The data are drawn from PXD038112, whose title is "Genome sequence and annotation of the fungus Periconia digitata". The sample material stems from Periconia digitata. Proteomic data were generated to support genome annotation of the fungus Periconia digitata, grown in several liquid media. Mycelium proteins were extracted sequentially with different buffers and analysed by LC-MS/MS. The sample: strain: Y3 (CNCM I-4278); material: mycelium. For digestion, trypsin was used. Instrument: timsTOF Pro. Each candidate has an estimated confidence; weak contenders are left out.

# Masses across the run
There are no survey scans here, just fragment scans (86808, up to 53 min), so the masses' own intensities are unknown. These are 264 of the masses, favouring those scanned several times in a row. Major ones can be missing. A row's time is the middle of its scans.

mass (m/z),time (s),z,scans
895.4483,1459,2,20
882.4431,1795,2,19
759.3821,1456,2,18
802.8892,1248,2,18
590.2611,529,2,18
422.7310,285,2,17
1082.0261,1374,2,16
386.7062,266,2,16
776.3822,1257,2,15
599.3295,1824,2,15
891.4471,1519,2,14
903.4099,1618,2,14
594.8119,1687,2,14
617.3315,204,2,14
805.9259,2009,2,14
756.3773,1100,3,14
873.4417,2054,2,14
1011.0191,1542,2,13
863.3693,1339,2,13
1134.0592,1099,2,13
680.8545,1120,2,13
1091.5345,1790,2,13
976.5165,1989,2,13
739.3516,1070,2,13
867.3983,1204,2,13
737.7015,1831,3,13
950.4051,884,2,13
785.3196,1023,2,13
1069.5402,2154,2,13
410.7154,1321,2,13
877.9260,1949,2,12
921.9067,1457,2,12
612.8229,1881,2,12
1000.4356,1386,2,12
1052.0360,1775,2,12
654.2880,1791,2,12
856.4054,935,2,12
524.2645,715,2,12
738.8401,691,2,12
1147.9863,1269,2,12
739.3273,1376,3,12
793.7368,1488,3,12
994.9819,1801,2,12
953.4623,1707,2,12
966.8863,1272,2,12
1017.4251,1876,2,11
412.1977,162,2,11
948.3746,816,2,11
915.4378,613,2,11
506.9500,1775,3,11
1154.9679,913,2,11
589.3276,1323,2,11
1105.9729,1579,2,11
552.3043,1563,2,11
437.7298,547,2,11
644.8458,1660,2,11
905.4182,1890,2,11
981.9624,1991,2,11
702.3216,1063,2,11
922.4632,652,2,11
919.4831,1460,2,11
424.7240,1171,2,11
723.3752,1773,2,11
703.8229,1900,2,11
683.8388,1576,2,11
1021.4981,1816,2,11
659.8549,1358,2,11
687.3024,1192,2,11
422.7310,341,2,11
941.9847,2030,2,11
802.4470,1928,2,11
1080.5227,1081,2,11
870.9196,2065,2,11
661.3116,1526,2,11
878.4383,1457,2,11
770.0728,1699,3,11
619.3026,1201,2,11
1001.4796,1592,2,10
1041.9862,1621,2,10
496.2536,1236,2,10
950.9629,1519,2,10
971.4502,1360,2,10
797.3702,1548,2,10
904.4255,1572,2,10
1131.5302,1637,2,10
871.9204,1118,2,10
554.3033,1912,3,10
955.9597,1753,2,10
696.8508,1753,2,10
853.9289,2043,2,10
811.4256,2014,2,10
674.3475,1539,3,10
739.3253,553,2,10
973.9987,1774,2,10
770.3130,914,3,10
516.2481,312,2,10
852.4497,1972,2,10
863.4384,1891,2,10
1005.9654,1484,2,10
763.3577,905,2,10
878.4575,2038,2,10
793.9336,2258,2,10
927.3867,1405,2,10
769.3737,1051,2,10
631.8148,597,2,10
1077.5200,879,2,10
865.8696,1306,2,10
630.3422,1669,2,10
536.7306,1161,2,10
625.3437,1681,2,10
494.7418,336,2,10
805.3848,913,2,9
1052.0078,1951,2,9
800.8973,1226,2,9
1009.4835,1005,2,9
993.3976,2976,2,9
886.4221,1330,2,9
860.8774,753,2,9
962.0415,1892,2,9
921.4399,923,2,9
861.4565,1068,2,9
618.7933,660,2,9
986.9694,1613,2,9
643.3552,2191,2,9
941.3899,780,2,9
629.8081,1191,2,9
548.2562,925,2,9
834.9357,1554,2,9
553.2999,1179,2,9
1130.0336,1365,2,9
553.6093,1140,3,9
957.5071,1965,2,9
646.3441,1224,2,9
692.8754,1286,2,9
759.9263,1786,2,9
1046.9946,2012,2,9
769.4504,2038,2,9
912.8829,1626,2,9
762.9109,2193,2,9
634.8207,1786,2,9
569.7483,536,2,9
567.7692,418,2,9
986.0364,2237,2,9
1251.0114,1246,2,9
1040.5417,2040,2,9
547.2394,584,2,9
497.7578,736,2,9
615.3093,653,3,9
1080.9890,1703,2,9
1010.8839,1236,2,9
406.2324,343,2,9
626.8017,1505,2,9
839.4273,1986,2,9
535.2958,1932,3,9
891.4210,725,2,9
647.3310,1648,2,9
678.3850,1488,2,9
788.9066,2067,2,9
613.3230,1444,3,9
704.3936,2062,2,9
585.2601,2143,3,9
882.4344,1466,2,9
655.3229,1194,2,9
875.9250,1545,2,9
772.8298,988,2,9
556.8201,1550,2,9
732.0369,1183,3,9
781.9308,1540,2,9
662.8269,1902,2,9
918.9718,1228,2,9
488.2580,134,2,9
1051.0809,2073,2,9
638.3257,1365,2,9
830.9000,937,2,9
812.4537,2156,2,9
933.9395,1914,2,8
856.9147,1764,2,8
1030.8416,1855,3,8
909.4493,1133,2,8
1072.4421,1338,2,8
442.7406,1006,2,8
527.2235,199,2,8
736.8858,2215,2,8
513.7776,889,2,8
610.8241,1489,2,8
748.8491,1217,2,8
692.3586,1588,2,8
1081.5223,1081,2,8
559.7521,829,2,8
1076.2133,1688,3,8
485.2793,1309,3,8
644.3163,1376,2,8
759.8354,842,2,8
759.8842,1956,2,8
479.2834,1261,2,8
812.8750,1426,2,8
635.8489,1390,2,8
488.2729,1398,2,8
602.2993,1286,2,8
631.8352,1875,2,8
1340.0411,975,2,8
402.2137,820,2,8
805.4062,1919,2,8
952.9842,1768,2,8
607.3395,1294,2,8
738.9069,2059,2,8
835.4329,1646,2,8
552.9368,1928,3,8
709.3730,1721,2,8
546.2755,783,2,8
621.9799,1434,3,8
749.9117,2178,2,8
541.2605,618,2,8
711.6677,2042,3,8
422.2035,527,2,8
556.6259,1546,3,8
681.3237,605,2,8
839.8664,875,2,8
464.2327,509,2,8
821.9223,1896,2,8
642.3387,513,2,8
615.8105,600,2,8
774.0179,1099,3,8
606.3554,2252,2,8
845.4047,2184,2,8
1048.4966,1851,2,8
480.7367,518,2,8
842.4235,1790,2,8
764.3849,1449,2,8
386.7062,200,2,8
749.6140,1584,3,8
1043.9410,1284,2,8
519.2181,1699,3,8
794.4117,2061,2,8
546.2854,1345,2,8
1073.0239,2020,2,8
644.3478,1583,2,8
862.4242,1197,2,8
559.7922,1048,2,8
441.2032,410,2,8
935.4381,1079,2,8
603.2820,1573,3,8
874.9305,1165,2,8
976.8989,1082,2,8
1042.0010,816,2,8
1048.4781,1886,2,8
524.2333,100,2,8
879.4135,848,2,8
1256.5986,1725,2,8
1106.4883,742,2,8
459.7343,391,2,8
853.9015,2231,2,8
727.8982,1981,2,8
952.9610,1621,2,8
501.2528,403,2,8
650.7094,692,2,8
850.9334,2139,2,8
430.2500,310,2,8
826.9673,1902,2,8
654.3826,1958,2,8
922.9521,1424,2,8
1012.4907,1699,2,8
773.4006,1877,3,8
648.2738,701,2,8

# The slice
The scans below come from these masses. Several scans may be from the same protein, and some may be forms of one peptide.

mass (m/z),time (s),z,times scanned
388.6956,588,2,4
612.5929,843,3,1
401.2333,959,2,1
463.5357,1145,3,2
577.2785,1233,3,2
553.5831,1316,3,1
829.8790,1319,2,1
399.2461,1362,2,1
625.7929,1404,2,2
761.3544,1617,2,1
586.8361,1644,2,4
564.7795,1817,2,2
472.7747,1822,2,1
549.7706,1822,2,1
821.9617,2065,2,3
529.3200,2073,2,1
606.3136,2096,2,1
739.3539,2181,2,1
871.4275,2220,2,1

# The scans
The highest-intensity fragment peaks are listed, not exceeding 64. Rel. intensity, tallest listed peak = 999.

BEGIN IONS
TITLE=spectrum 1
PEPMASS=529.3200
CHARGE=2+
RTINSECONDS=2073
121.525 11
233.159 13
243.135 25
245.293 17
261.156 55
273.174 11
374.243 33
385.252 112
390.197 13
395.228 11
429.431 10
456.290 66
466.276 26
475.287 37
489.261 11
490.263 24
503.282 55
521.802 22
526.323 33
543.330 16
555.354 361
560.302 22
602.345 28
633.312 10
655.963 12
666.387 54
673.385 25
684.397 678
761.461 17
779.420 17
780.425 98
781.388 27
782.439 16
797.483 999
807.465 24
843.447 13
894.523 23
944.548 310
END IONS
Assignment: IFLEVAIPR
Conf.: 99%
Source protein: Methyltransferase domain-containing protein (PDIGIT_LOCUS9008, A0A9W4UH79)
Marked peaks:
| m/z | ion |
|---|---|
| 797.48 | y7 |
| 684.40 | y6 |
| 555.35 | y5 |
| 944.55 | y8 |
| 385.25 | y3 |
| 456.29 | y4 |
| 261.16 | b2 |
| 503.28 | b4 |
| 666.39 | y6-H2O |
| 475.29 | a4 |
| 374.24 | b3 |
| 602.35 | b5 |
| 673.39 | b6 |
| 390.20 | internal FLE |
| 233.16 | a2 |

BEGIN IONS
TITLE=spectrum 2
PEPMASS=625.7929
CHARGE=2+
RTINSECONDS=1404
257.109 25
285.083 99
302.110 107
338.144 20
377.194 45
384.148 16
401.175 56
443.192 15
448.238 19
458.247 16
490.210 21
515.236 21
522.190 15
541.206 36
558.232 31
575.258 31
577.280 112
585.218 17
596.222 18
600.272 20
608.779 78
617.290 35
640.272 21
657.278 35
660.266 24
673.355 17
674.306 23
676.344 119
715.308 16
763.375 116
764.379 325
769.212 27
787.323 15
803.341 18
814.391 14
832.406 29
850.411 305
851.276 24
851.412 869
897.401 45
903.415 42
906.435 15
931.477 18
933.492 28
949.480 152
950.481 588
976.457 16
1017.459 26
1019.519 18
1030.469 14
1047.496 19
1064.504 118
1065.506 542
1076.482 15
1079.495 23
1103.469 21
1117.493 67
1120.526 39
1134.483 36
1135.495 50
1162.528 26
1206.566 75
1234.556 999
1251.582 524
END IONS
Assignment: WDVSSVEATEK
Conf.: 99%
Source protein: Methyltransferase domain-containing protein (PDIGIT_LOCUS9008, A0A9W4UH79)
Marked peaks:
| m/z | ion |
|---|---|
| 850.41 | y8 |
| 949.48 | y9 |
| 676.34 | y6 |
| 1064.50 | y10 |
| 763.38 | y7 |
| 577.28 | y5 |
| 302.11 | b2 |
| 401.18 | b3 |
| 377.19 | y3 |
| 617.29 | precursor-NH3++ |
| 832.41 | y8-H2O |
| 674.31 | b6 |
| 1047.50 | y10-NH3 |
| 448.24 | y4 |
| 803.34 | b7 |
| 931.48 | y9-H2O |

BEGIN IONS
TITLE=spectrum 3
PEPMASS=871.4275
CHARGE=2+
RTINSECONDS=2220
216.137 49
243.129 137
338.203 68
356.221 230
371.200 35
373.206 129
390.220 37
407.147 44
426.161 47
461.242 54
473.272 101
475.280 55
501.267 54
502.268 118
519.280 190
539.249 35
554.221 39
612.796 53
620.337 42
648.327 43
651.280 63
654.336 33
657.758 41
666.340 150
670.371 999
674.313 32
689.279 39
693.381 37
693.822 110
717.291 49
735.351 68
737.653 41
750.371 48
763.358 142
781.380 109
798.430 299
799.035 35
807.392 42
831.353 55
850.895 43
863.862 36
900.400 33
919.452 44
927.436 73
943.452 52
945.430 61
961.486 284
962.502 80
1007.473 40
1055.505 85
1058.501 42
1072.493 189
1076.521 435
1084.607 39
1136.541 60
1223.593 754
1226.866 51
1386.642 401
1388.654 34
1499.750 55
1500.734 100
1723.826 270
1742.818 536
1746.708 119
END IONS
Assignment: ELLYFDYQPLSPEK
Conf.: 99%
Source protein: Formate dehydrogenase (PDIGIT_LOCUS6653, A0A9W4XM58)
Marked peaks:
| m/z | ion |
|---|---|
| 670.37 | y6 |
| 1223.59 | y10 |
| 1076.52 | y9 |
| 1386.64 | y11 |
| 798.43 | y7 |
| 961.49 | y8 |
| 356.22 | b3 |
| 519.28 | b4 |
| 1072.49 | b8 |
| 666.34 | b5 |
| 763.36 | b6-H2O |
| 243.13 | b2 |
| 373.21 | y3 |
| 693.82 | y11++ |
| 781.38 | b6 |
| 338.20 | b3-H2O |
| 1499.75 | y12 |
| 501.27 | b4-H2O |
| 750.37 | y12++ |
| 426.16 | internal YFD |
| 648.33 | b5-H2O |
| 1058.50 | y9-H2O |
| 554.22 | internal FDYQ |
| 539.25 | internal LYFD |

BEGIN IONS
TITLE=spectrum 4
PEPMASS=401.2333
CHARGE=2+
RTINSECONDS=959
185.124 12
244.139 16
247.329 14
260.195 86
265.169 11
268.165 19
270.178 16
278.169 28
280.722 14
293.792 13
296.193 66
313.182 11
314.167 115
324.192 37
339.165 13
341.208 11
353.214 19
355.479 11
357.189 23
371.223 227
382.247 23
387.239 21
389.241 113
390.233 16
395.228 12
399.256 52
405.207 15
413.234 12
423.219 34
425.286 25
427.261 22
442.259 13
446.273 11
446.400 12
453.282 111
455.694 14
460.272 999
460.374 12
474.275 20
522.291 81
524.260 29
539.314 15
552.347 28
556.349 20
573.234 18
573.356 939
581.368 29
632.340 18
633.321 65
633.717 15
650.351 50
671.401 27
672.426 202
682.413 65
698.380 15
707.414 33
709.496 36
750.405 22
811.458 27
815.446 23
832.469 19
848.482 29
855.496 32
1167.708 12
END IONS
Assignment: EVIAEIK
Conf.: 90%
Source protein: Methyltransferase domain-containing protein (PDIGIT_LOCUS9008, A0A9W4UH79)
Marked peaks:
| m/z | ion |
|---|---|
| 460.27 | y4 |
| 573.36 | y5 |
| 371.22 | y3-H2O |
| 672.43 | y6 |
| 314.17 | internal IAE |
| 389.24 | y3 |
| 260.20 | y2 |
| 324.19 | b3-H2O |
| 524.26 | b5-H2O |
| 442.26 | y4-H2O |
| 395.23 | b4-H2O |
| 413.23 | b4 |
Further peaks fit a co-eluting peptide: AGKPVVQVEFK [z=3] - y3 423.22, b5 453.28, y4 522.29, b6 552.35, y7 848.48

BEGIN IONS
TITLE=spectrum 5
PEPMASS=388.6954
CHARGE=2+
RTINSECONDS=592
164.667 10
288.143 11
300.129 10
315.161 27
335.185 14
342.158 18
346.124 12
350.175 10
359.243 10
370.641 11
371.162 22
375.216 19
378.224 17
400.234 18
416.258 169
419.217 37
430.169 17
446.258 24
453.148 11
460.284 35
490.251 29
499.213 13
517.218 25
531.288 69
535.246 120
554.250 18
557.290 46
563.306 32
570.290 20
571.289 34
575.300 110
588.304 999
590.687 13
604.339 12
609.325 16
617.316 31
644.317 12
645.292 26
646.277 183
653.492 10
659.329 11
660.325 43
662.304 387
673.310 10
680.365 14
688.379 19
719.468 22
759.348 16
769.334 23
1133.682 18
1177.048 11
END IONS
Assignment: no reliable match

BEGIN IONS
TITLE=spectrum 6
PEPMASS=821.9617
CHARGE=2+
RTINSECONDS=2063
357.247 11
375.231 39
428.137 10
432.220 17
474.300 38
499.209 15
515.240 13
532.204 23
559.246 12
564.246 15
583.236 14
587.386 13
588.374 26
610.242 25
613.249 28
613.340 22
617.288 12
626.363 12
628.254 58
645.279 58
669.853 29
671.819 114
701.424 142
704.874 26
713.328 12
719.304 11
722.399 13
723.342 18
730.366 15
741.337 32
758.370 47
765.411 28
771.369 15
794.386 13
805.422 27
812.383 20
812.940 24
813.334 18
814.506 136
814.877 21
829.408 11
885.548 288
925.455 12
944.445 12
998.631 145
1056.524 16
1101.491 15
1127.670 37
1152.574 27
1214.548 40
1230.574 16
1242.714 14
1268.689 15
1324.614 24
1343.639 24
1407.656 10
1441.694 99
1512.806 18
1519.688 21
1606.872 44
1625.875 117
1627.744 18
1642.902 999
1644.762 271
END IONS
Assignment: LSSNNEIALNLVSIR
Conf.: 99%
Source protein: Uncharacterized protein (PDIGIT_LOCUS4815, A0A9W4UB72)
Marked peaks:
| m/z | ion |
|---|---|
| 1642.90 | precursor |
| 885.55 | y8 |
| 998.63 | y9 |
| 701.42 | y6 |
| 814.51 | y7 |
| 645.28 | b6 |
| 628.25 | b6-NH3 |
| 758.37 | b7 |
| 375.23 | y3 |
| 474.30 | y4 |
| 1127.67 | y10 |
| 741.34 | b7-NH3 |
| 765.41 | y14++ |
| 1152.57 | b11-NH3 |
| 812.94 | precursor-H2O++ |
| 812.38 | b8-NH3 |
| 1512.81 | y14-NH3 |
| 1056.52 | b10 |
| 1268.69 | b12 |
| 730.37 | a7 |
| 499.21 | b5-NH3 |
| 587.39 | y5 |
| 617.29 | a6 |
| 925.46 | b9-NH3 |
| 829.41 | b8 |

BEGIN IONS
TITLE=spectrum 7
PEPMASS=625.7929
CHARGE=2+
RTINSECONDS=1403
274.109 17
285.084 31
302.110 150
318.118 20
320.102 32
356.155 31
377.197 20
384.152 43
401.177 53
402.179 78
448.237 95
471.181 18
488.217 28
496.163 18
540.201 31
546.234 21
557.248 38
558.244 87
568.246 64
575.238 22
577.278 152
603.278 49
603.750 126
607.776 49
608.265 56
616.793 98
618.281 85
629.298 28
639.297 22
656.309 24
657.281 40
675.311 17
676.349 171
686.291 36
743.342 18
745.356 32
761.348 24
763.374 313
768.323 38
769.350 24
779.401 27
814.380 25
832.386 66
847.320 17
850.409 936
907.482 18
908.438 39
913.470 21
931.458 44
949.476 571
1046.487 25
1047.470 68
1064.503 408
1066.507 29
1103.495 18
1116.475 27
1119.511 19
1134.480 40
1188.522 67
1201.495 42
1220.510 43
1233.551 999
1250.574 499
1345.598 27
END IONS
Same precursor as scan 2 and at about the same time. The peaks in common include that scan's y3, y4, y5, y6, y7, y8, y9 and y10.
Assignment: WDVSSVEATEK
Conf.: 99%
Source protein: Methyltransferase domain-containing protein (PDIGIT_LOCUS9008, A0A9W4UH79)
Marked peaks:
| m/z | ion |
|---|---|
| 850.41 | y8 |
| 949.48 | y9 |
| 1250.57 | precursor |
| 1064.50 | y10 |
| 763.37 | y7 |
| 676.35 | y6 |
| 577.28 | y5 |
| 302.11 | b2 |
| 616.79 | precursor-H2O++ |
| 448.24 | y4 |
| 1047.47 | y10-NH3 |
| 832.39 | y8-H2O |
| 401.18 | b3 |
| 931.46 | y9-H2O |
| 745.36 | y7-H2O |
| 488.22 | b4 |
| 1046.49 | y10-H2O |
| 656.31 | b6-H2O |
| 575.24 | b5 |
| 377.20 | y3 |

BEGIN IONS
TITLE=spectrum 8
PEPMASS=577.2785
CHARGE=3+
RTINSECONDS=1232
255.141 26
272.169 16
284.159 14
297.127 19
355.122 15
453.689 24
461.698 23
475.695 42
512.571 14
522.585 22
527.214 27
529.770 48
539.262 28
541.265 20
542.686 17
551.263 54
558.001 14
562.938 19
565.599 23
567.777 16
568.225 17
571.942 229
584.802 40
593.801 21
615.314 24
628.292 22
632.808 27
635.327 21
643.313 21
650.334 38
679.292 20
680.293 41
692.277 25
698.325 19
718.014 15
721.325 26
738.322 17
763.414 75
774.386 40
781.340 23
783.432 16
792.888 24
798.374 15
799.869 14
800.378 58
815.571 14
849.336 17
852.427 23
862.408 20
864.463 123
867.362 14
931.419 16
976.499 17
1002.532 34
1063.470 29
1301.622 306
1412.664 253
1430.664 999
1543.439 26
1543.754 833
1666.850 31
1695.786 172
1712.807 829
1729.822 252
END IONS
Assignment: WIEDQGHTLVTTSDK
Conf.: 99%
Source protein: Formate dehydrogenase (PDIGIT_LOCUS6653, A0A9W4XM58)
Marked peaks:
| m/z | ion |
|---|---|
| 1430.66 | y13 |
| 1543.75 | y14 |
| 1301.62 | y12 |
| 1412.66 | y13-H2O |
| 1729.82 | precursor |
| 864.46 | y8 |
| 763.41 | y7 |
| 551.26 | y5 |
| 529.77 | y10++ |
| 475.70 | b8-NH3++ |
| 584.80 | y11-H2O++ |
| 650.33 | y6 |
| 1063.47 | b9-NH3 |
| 593.80 | y11++ |
| 849.34 | b7-NH3 |
| 272.17 | a2 |

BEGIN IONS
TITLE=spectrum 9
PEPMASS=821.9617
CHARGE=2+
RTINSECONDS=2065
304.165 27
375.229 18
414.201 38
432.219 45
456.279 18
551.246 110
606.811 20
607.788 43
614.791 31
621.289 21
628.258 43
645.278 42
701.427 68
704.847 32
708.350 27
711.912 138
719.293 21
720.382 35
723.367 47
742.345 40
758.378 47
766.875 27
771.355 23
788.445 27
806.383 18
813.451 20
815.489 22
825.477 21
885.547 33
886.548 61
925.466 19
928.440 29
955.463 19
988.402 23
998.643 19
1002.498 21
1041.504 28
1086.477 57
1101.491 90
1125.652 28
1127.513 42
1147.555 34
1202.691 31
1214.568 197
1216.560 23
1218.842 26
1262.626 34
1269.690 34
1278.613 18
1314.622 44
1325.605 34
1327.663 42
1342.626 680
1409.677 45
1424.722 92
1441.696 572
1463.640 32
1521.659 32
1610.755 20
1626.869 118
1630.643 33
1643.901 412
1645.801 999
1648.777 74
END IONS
Same precursor as scan 6 and at about the same time. The peaks in common include scan 6's b6, b7, y3, y6, y8 and y9.
Assignment: LSSNNEIALNLVSIR
Conf.: 90%
Source protein: Uncharacterized protein (PDIGIT_LOCUS4815, A0A9W4UB72)
Marked peaks:
| m/z | ion |
|---|---|
| 701.43 | y6 |
| 758.38 | b7 |
| 628.26 | b6-NH3 |
| 645.28 | b6 |
| 885.55 | y8 |
| 813.45 | precursor-NH3++ |
| 998.64 | y9 |
| 925.47 | b9-NH3 |
| 375.23 | y3 |

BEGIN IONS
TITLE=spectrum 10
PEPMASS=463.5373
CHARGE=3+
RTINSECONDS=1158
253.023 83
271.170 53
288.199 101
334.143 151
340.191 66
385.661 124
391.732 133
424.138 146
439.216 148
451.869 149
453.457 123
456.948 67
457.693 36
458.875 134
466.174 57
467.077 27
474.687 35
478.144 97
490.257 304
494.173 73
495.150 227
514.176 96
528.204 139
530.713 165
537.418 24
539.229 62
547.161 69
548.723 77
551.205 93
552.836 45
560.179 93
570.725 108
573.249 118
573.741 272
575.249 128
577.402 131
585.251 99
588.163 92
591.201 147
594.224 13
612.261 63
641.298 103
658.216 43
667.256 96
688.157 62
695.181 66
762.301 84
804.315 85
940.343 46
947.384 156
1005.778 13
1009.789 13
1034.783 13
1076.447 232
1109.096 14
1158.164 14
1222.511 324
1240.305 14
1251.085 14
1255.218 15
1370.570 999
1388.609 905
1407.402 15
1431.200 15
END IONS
Assignment: no peptide assigned

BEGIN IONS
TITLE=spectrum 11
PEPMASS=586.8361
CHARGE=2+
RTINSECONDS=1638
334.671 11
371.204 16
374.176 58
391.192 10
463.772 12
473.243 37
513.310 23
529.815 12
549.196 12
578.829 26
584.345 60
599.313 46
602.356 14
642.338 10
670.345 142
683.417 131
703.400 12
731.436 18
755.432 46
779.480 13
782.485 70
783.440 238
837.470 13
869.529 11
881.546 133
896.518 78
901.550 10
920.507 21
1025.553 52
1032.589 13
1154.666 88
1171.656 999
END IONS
Assignment: QYVVVAQLRP
Conf.: 99%
Source protein: Methyltransferase domain-containing protein (PDIGIT_LOCUS9008, A0A9W4UH79)
Marked peaks:
| m/z | ion |
|---|---|
| 881.55 | y8 |
| 683.42 | y6 |
| 782.49 | y7 |
| 584.35 | y5 |
| 374.18 | b3-NH3 |
| 473.24 | b4-NH3 |
| 513.31 | y4 |
| 391.19 | b3 |

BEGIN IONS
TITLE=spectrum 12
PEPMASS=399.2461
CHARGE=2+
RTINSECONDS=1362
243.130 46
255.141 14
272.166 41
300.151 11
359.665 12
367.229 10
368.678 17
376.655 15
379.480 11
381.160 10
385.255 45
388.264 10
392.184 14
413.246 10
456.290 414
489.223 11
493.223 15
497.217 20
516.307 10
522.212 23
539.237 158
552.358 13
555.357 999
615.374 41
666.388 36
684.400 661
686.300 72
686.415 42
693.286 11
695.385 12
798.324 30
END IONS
Compared with scan 1, the neutral mass is about 260.15 Da lighter. The peaks in common include that scan's y3, y4, y5 and y6. Moved by the same mass: scan 1's b4 to 243.13 (b2 here).
Assignment: LEVAIPR
Conf.: 99%
Source protein: Methyltransferase domain-containing protein (PDIGIT_LOCUS9008, A0A9W4UH79)
Marked peaks:
| m/z | ion |
|---|---|
| 555.36 | y5 |
| 684.40 | y6 |
| 456.29 | y4 |
| 243.13 | b2 |
| 385.26 | y3 |
| 272.17 | y2 |
| 666.39 | y6-H2O |
| 255.14 | y2-NH3 |
| 300.15 | internal EVA |

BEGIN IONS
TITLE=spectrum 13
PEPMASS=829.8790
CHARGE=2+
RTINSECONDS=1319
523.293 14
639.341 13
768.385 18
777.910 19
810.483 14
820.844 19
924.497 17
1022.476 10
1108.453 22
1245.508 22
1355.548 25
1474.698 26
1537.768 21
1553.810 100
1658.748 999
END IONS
Assignment: SVVQHSGLDGYLSC[Carbamidomethyl]H
Conf.: 55%
Source protein: Methyltransferase domain-containing protein (PDIGIT_LOCUS9008, A0A9W4UH79), if the peptide is right
Marked peaks:
| m/z | ion |
|---|---|
| 1245.51 | y11 |
| 1108.45 | y10 |

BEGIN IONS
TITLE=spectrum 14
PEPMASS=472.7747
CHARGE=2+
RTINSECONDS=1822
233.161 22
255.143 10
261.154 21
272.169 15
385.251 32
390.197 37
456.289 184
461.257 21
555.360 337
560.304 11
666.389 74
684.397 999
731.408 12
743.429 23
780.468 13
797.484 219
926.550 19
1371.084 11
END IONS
Against scan 1, the neutral mass is about 113.09 Da lighter. Recurring here: scan 1's y3, y4, y5, y6 and y7. Moved by the same mass: scan 1's b3 to 261.15 (b2 here), b4 to 390.20 (b3 here), b6 to 560.30 (b5 here).
Assignment: FLEVAIPR
Conf.: 99%
Source protein: Methyltransferase domain-containing protein (PDIGIT_LOCUS9008, A0A9W4UH79)
Marked peaks:
| m/z | ion |
|---|---|
| 684.40 | y6 |
| 555.36 | y5 |
| 797.48 | y7 |
| 456.29 | y4 |
| 666.39 | y6-H2O |
| 390.20 | b3 |
| 385.25 | y3 |
| 233.16 | a2 |
| 261.15 | b2 |
| 272.17 | y2 |
| 780.47 | y7-NH3 |
| 560.30 | b5 |
| 255.14 | y2-NH3 |

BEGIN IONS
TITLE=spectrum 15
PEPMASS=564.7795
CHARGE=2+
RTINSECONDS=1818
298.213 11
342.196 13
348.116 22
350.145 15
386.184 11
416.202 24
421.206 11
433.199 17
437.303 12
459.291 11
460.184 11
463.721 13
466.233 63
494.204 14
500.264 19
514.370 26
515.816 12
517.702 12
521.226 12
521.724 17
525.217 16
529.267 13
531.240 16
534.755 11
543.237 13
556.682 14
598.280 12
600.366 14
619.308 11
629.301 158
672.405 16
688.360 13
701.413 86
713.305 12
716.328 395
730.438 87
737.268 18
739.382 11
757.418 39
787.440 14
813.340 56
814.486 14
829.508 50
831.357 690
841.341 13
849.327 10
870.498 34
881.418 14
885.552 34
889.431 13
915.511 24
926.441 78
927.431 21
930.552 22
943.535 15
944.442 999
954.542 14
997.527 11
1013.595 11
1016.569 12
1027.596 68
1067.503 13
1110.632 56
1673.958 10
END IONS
Assignment: AILDSYFSGR
Conf.: 99%
Source protein: Formate dehydrogenase (PDIGIT_LOCUS6653, A0A9W4XM58)
Marked peaks:
| m/z | ion |
|---|---|
| 944.44 | y8 |
| 831.36 | y7 |
| 716.33 | y6 |
| 629.30 | y5 |
| 926.44 | y8-H2O |
| 466.23 | y4 |
| 813.34 | y7-H2O |
| 927.43 | y8-NH3 |
| 500.26 | b5 |
| 529.27 | y9++ |
| 463.72 | y8-H2O++ |
| 298.21 | b3 |

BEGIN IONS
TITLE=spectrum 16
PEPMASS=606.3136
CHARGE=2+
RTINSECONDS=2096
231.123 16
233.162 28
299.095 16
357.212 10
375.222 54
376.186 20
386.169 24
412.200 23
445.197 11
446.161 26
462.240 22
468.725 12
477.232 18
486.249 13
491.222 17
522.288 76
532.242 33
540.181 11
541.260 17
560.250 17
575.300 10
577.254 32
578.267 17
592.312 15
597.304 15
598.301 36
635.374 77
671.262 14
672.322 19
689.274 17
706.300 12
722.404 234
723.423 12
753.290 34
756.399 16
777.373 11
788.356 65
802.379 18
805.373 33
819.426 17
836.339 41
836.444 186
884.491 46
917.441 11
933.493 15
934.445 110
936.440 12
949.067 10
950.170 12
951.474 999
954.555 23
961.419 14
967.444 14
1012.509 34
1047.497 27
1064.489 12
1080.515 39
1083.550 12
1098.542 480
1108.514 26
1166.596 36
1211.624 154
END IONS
Assignment: LFDNSLFEVK
Conf.: 99%
Source protein: Methyltransferase domain-containing protein (PDIGIT_LOCUS9008, A0A9W4UH79)
Marked peaks:
| m/z | ion |
|---|---|
| 951.47 | y8 |
| 1098.54 | y9 |
| 722.40 | y6 |
| 836.44 | y7 |
| 1211.62 | precursor |
| 934.45 | y8-NH3 |
| 635.37 | y5 |
| 522.29 | y4 |
| 375.22 | y3 |
| 577.25 | b5 |
| 233.16 | a2 |
| 376.19 | b3 |
| 477.23 | internal SLFE |
| 819.43 | y7-NH3 |
| 541.26 | y9-NH3++ |
| 357.21 | y3-H2O |

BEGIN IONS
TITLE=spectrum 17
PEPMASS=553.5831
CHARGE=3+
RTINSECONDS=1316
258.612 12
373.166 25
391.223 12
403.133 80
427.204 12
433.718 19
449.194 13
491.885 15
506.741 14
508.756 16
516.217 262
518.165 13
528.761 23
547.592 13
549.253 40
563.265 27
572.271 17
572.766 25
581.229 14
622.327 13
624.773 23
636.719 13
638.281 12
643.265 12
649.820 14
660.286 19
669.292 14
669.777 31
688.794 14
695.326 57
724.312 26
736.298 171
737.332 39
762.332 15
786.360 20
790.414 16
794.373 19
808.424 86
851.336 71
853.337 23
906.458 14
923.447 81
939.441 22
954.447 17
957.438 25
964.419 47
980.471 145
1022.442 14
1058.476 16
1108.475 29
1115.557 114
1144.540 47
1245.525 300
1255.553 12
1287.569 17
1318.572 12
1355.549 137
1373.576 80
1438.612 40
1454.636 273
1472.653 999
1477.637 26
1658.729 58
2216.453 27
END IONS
Assignment: SVVQHSGLDGYLSC[Carbamidomethyl]H
Conf.: 99%
Source protein: Methyltransferase domain-containing protein (PDIGIT_LOCUS9008, A0A9W4UH79)
Marked peaks:
| m/z | ion |
|---|---|
| 1472.65 | y13 |
| 1245.53 | y11 |
| 1454.64 | y13-H2O |
| 516.22 | y4 |
| 736.30 | y6 |
| 980.47 | b10 |
| 1355.55 | y12-H2O |
| 808.42 | b8 |
| 923.45 | b9 |
| 1373.58 | y12 |
| 403.13 | y3 |
| 851.34 | y7 |
| 964.42 | y8 |
| 1108.48 | y10 |
| 563.27 | b11-H2O++ |
| 373.17 | internal SGLD |
| 786.36 | y14++ |
| 572.27 | b11++ |
| 790.41 | b8-H2O |
| 547.59 | precursor-H2O+++ |
| 258.61 | y4++ |

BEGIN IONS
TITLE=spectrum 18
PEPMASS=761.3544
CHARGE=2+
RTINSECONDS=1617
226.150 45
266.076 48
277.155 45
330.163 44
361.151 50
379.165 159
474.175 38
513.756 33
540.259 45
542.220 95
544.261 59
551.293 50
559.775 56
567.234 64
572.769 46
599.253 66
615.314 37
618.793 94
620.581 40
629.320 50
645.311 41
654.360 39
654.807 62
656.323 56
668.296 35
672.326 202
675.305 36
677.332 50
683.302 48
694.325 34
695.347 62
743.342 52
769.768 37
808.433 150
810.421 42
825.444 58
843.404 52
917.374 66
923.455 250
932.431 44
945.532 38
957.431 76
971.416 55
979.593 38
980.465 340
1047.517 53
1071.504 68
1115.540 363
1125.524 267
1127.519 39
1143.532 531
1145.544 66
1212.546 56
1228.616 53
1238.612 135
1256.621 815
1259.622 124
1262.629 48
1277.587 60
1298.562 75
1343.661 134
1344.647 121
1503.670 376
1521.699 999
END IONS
Relative to scan 17, the neutral mass is about 137.03 Da lighter. Recurring here: scan 17's b8, b9 and b10. Moved by the same mass: that scan's y6 to 599.25 (y5 here).
Assignment: SVVQHSGLDGYLSC[Carbamidomethyl]
Conf.: 99%
Source protein: Methyltransferase domain-containing protein (PDIGIT_LOCUS9008, A0A9W4UH79)
Marked peaks:
| m/z | ion |
|---|---|
| 1521.70 | precursor |
| 1256.62 | b12 |
| 1143.53 | b11 |
| 1115.54 | a11 |
| 980.47 | b10 |
| 1125.52 | b11-H2O |
| 923.46 | b9 |
| 672.33 | b13++ |
| 379.17 | y3 |
| 808.43 | b8 |
| 1238.61 | b12-H2O |
| 1343.66 | b13 |
| 542.22 | y4 |
| 599.25 | y5 |
| 695.35 | b7 |
| 971.42 | y9 |
| 361.15 | y3-H2O |
| 677.33 | b7-H2O |
| 551.29 | b5 |
| 266.08 | y2 |
| 277.16 | internal YL |
| 668.30 | y12++ |

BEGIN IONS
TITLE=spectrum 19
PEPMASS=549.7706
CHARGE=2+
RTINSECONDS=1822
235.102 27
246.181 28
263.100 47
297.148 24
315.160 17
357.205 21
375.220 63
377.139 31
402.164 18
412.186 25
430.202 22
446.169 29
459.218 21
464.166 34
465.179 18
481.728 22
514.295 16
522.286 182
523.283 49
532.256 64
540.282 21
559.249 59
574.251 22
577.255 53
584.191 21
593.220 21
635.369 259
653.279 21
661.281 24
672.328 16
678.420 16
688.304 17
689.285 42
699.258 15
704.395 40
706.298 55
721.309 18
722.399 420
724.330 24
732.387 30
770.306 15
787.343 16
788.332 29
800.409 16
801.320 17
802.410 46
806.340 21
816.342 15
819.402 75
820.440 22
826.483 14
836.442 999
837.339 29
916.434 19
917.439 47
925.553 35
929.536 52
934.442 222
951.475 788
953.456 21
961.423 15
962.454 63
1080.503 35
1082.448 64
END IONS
Compared with scan 16, the neutral mass is about 113.09 Da lighter. Shared peaks include that scan's y3, y4, y5, y6, y7 and y8. Moved by the same mass: that scan's b3 to 263.10 (b2 here).
Assignment: FDNSLFEVK
Conf.: 99%
Source protein: Methyltransferase domain-containing protein (PDIGIT_LOCUS9008, A0A9W4UH79)
Marked peaks:
| m/z | ion |
|---|---|
| 836.44 | y7 |
| 951.48 | y8 |
| 722.40 | y6 |
| 635.37 | y5 |
| 934.44 | y8-NH3 |
| 522.29 | y4 |
| 375.22 | y3 |
| 559.25 | b5-H2O |
| 577.26 | b5 |
| 263.10 | b2 |
| 704.40 | y6-H2O |
| 377.14 | b3 |
| 246.18 | y2 |
| 235.10 | a2 |
| 357.21 | y3-H2O |
| 315.16 | internal NSL |

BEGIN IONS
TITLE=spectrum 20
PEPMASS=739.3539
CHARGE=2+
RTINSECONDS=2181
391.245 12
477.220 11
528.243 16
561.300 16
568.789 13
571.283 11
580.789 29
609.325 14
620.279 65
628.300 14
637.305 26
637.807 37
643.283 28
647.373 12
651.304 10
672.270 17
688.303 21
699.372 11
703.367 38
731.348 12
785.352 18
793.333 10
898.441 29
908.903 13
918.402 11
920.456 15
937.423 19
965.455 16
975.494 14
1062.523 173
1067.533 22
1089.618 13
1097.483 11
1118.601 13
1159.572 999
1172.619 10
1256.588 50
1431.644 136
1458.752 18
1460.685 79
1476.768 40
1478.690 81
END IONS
Assignment: GFNPPFDAAWIDK
Conf.: 99%
Source protein: Methyltransferase domain-containing protein (PDIGIT_LOCUS9008, A0A9W4UH79)
Marked peaks:
| m/z | ion |
|---|---|
| 1159.57 | y10 |
| 1062.52 | y9 |
| 1256.59 | y11-NH3 |
| 703.37 | y6 |
| 637.81 | y11++ 13C |
| 643.28 | b6-NH3 |
| 637.31 | y11++ |
| 688.30 | internal PFDAAW |
| 561.30 | y4 |
| 528.24 | internal PPFDA |
| 965.46 | y8 |
| 628.30 | y11-H2O++ |
| 571.28 | y10-H2O++ |

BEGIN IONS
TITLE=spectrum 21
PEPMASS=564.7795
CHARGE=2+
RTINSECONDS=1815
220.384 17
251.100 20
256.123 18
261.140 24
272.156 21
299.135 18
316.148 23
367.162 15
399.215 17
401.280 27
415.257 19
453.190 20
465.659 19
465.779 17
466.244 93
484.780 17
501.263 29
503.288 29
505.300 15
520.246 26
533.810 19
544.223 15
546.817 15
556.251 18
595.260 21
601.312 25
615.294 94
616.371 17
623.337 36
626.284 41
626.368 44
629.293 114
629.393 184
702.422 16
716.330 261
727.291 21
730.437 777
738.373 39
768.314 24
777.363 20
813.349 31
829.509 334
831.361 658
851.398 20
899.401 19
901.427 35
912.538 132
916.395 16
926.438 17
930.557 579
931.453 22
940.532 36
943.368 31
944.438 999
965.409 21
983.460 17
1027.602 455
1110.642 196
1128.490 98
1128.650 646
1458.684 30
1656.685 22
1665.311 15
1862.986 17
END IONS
Same precursor as scan 15 and at about the same time. The peaks in common include scan 15's y4, y5, y6, y7 and y8.
Assignment: AILDSYFSGR
Conf.: 99%
Source protein: Formate dehydrogenase (PDIGIT_LOCUS6653, A0A9W4XM58)
Marked peaks:
| m/z | ion |
|---|---|
| 944.44 | y8 |
| 831.36 | y7 |
| 716.33 | y6 |
| 629.29 | y5 |
| 466.24 | y4 |
| 813.35 | y7-H2O |
| 316.15 | internal LDS |
| 926.44 | y8-H2O |

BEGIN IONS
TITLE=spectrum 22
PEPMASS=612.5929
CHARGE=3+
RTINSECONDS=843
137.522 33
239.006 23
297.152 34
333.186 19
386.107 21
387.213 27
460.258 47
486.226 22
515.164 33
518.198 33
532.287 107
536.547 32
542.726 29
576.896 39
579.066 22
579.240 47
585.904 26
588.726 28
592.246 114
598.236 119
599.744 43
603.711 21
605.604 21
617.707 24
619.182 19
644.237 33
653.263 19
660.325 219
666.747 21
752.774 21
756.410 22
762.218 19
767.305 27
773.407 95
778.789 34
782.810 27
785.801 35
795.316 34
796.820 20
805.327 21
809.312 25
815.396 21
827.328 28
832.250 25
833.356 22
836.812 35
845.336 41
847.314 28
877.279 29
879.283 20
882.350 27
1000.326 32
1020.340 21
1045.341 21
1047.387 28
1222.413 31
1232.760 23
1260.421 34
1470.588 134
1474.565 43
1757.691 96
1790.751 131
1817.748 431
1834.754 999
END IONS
Assignment: unidentified

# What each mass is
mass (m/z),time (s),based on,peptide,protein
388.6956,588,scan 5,unknown,-
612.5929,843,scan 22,unknown,-
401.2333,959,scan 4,EVIAEIK,Methyltransferase domain-containing protein (A0A9W4UH79)
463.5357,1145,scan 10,unknown,-
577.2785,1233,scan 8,WIEDQGHTLVTTSDK,Formate dehydrogenase (A0A9W4XM58)
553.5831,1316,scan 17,SVVQHSGLDGYLSC[Carbamidomethyl]H,Methyltransferase domain-containing protein (A0A9W4UH79)
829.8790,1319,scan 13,SVVQHSGLDGYLSC[Carbamidomethyl]H (uncertain),"Methyltransferase domain-containing protein (A0A9W4UH79), if the peptide is right"
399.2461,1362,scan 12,LEVAIPR,Methyltransferase domain-containing protein (A0A9W4UH79)
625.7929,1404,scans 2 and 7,WDVSSVEATEK,Methyltransferase domain-containing protein (A0A9W4UH79)
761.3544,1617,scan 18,SVVQHSGLDGYLSC[Carbamidomethyl],Methyltransferase domain-containing protein (A0A9W4UH79)
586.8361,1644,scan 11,QYVVVAQLRP,Methyltransferase domain-containing protein (A0A9W4UH79)
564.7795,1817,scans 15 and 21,AILDSYFSGR,Formate dehydrogenase (A0A9W4XM58)
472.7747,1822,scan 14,FLEVAIPR,Methyltransferase domain-containing protein (A0A9W4UH79)
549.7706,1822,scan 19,FDNSLFEVK,Methyltransferase domain-containing protein (A0A9W4UH79)
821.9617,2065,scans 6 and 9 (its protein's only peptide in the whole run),LSSNNEIALNLVSIR,Uncharacterized protein (A0A9W4UB72) (rests on one peptide)
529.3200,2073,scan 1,IFLEVAIPR,Methyltransferase domain-containing protein (A0A9W4UH79)
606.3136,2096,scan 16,LFDNSLFEVK,Methyltransferase domain-containing protein (A0A9W4UH79)
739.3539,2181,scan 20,GFNPPFDAAWIDK,Methyltransferase domain-containing protein (A0A9W4UH79)
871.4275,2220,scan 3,ELLYFDYQPLSPEK,Formate dehydrogenase (A0A9W4XM58)

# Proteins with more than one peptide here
- Scans 1, 2, 4, 7, 11, 12, 14, 16, 17, 18, 19 and 20: 11 peptides of Methyltransferase domain-containing protein (PDIGIT_LOCUS9008, A0A9W4UH79). These scans cover residues 169-190, 198-207, 221-231, 253-259, 265-279 and 282-291 of its 292 residues. Scan 13 may belong here too.
- Scans 3, 8, 15 and 21: 3 peptides of Formate dehydrogenase (PDIGIT_LOCUS6653, A0A9W4XM58). These scans cover residues 34-48, 191-204 and 330-339 of its 370 residues.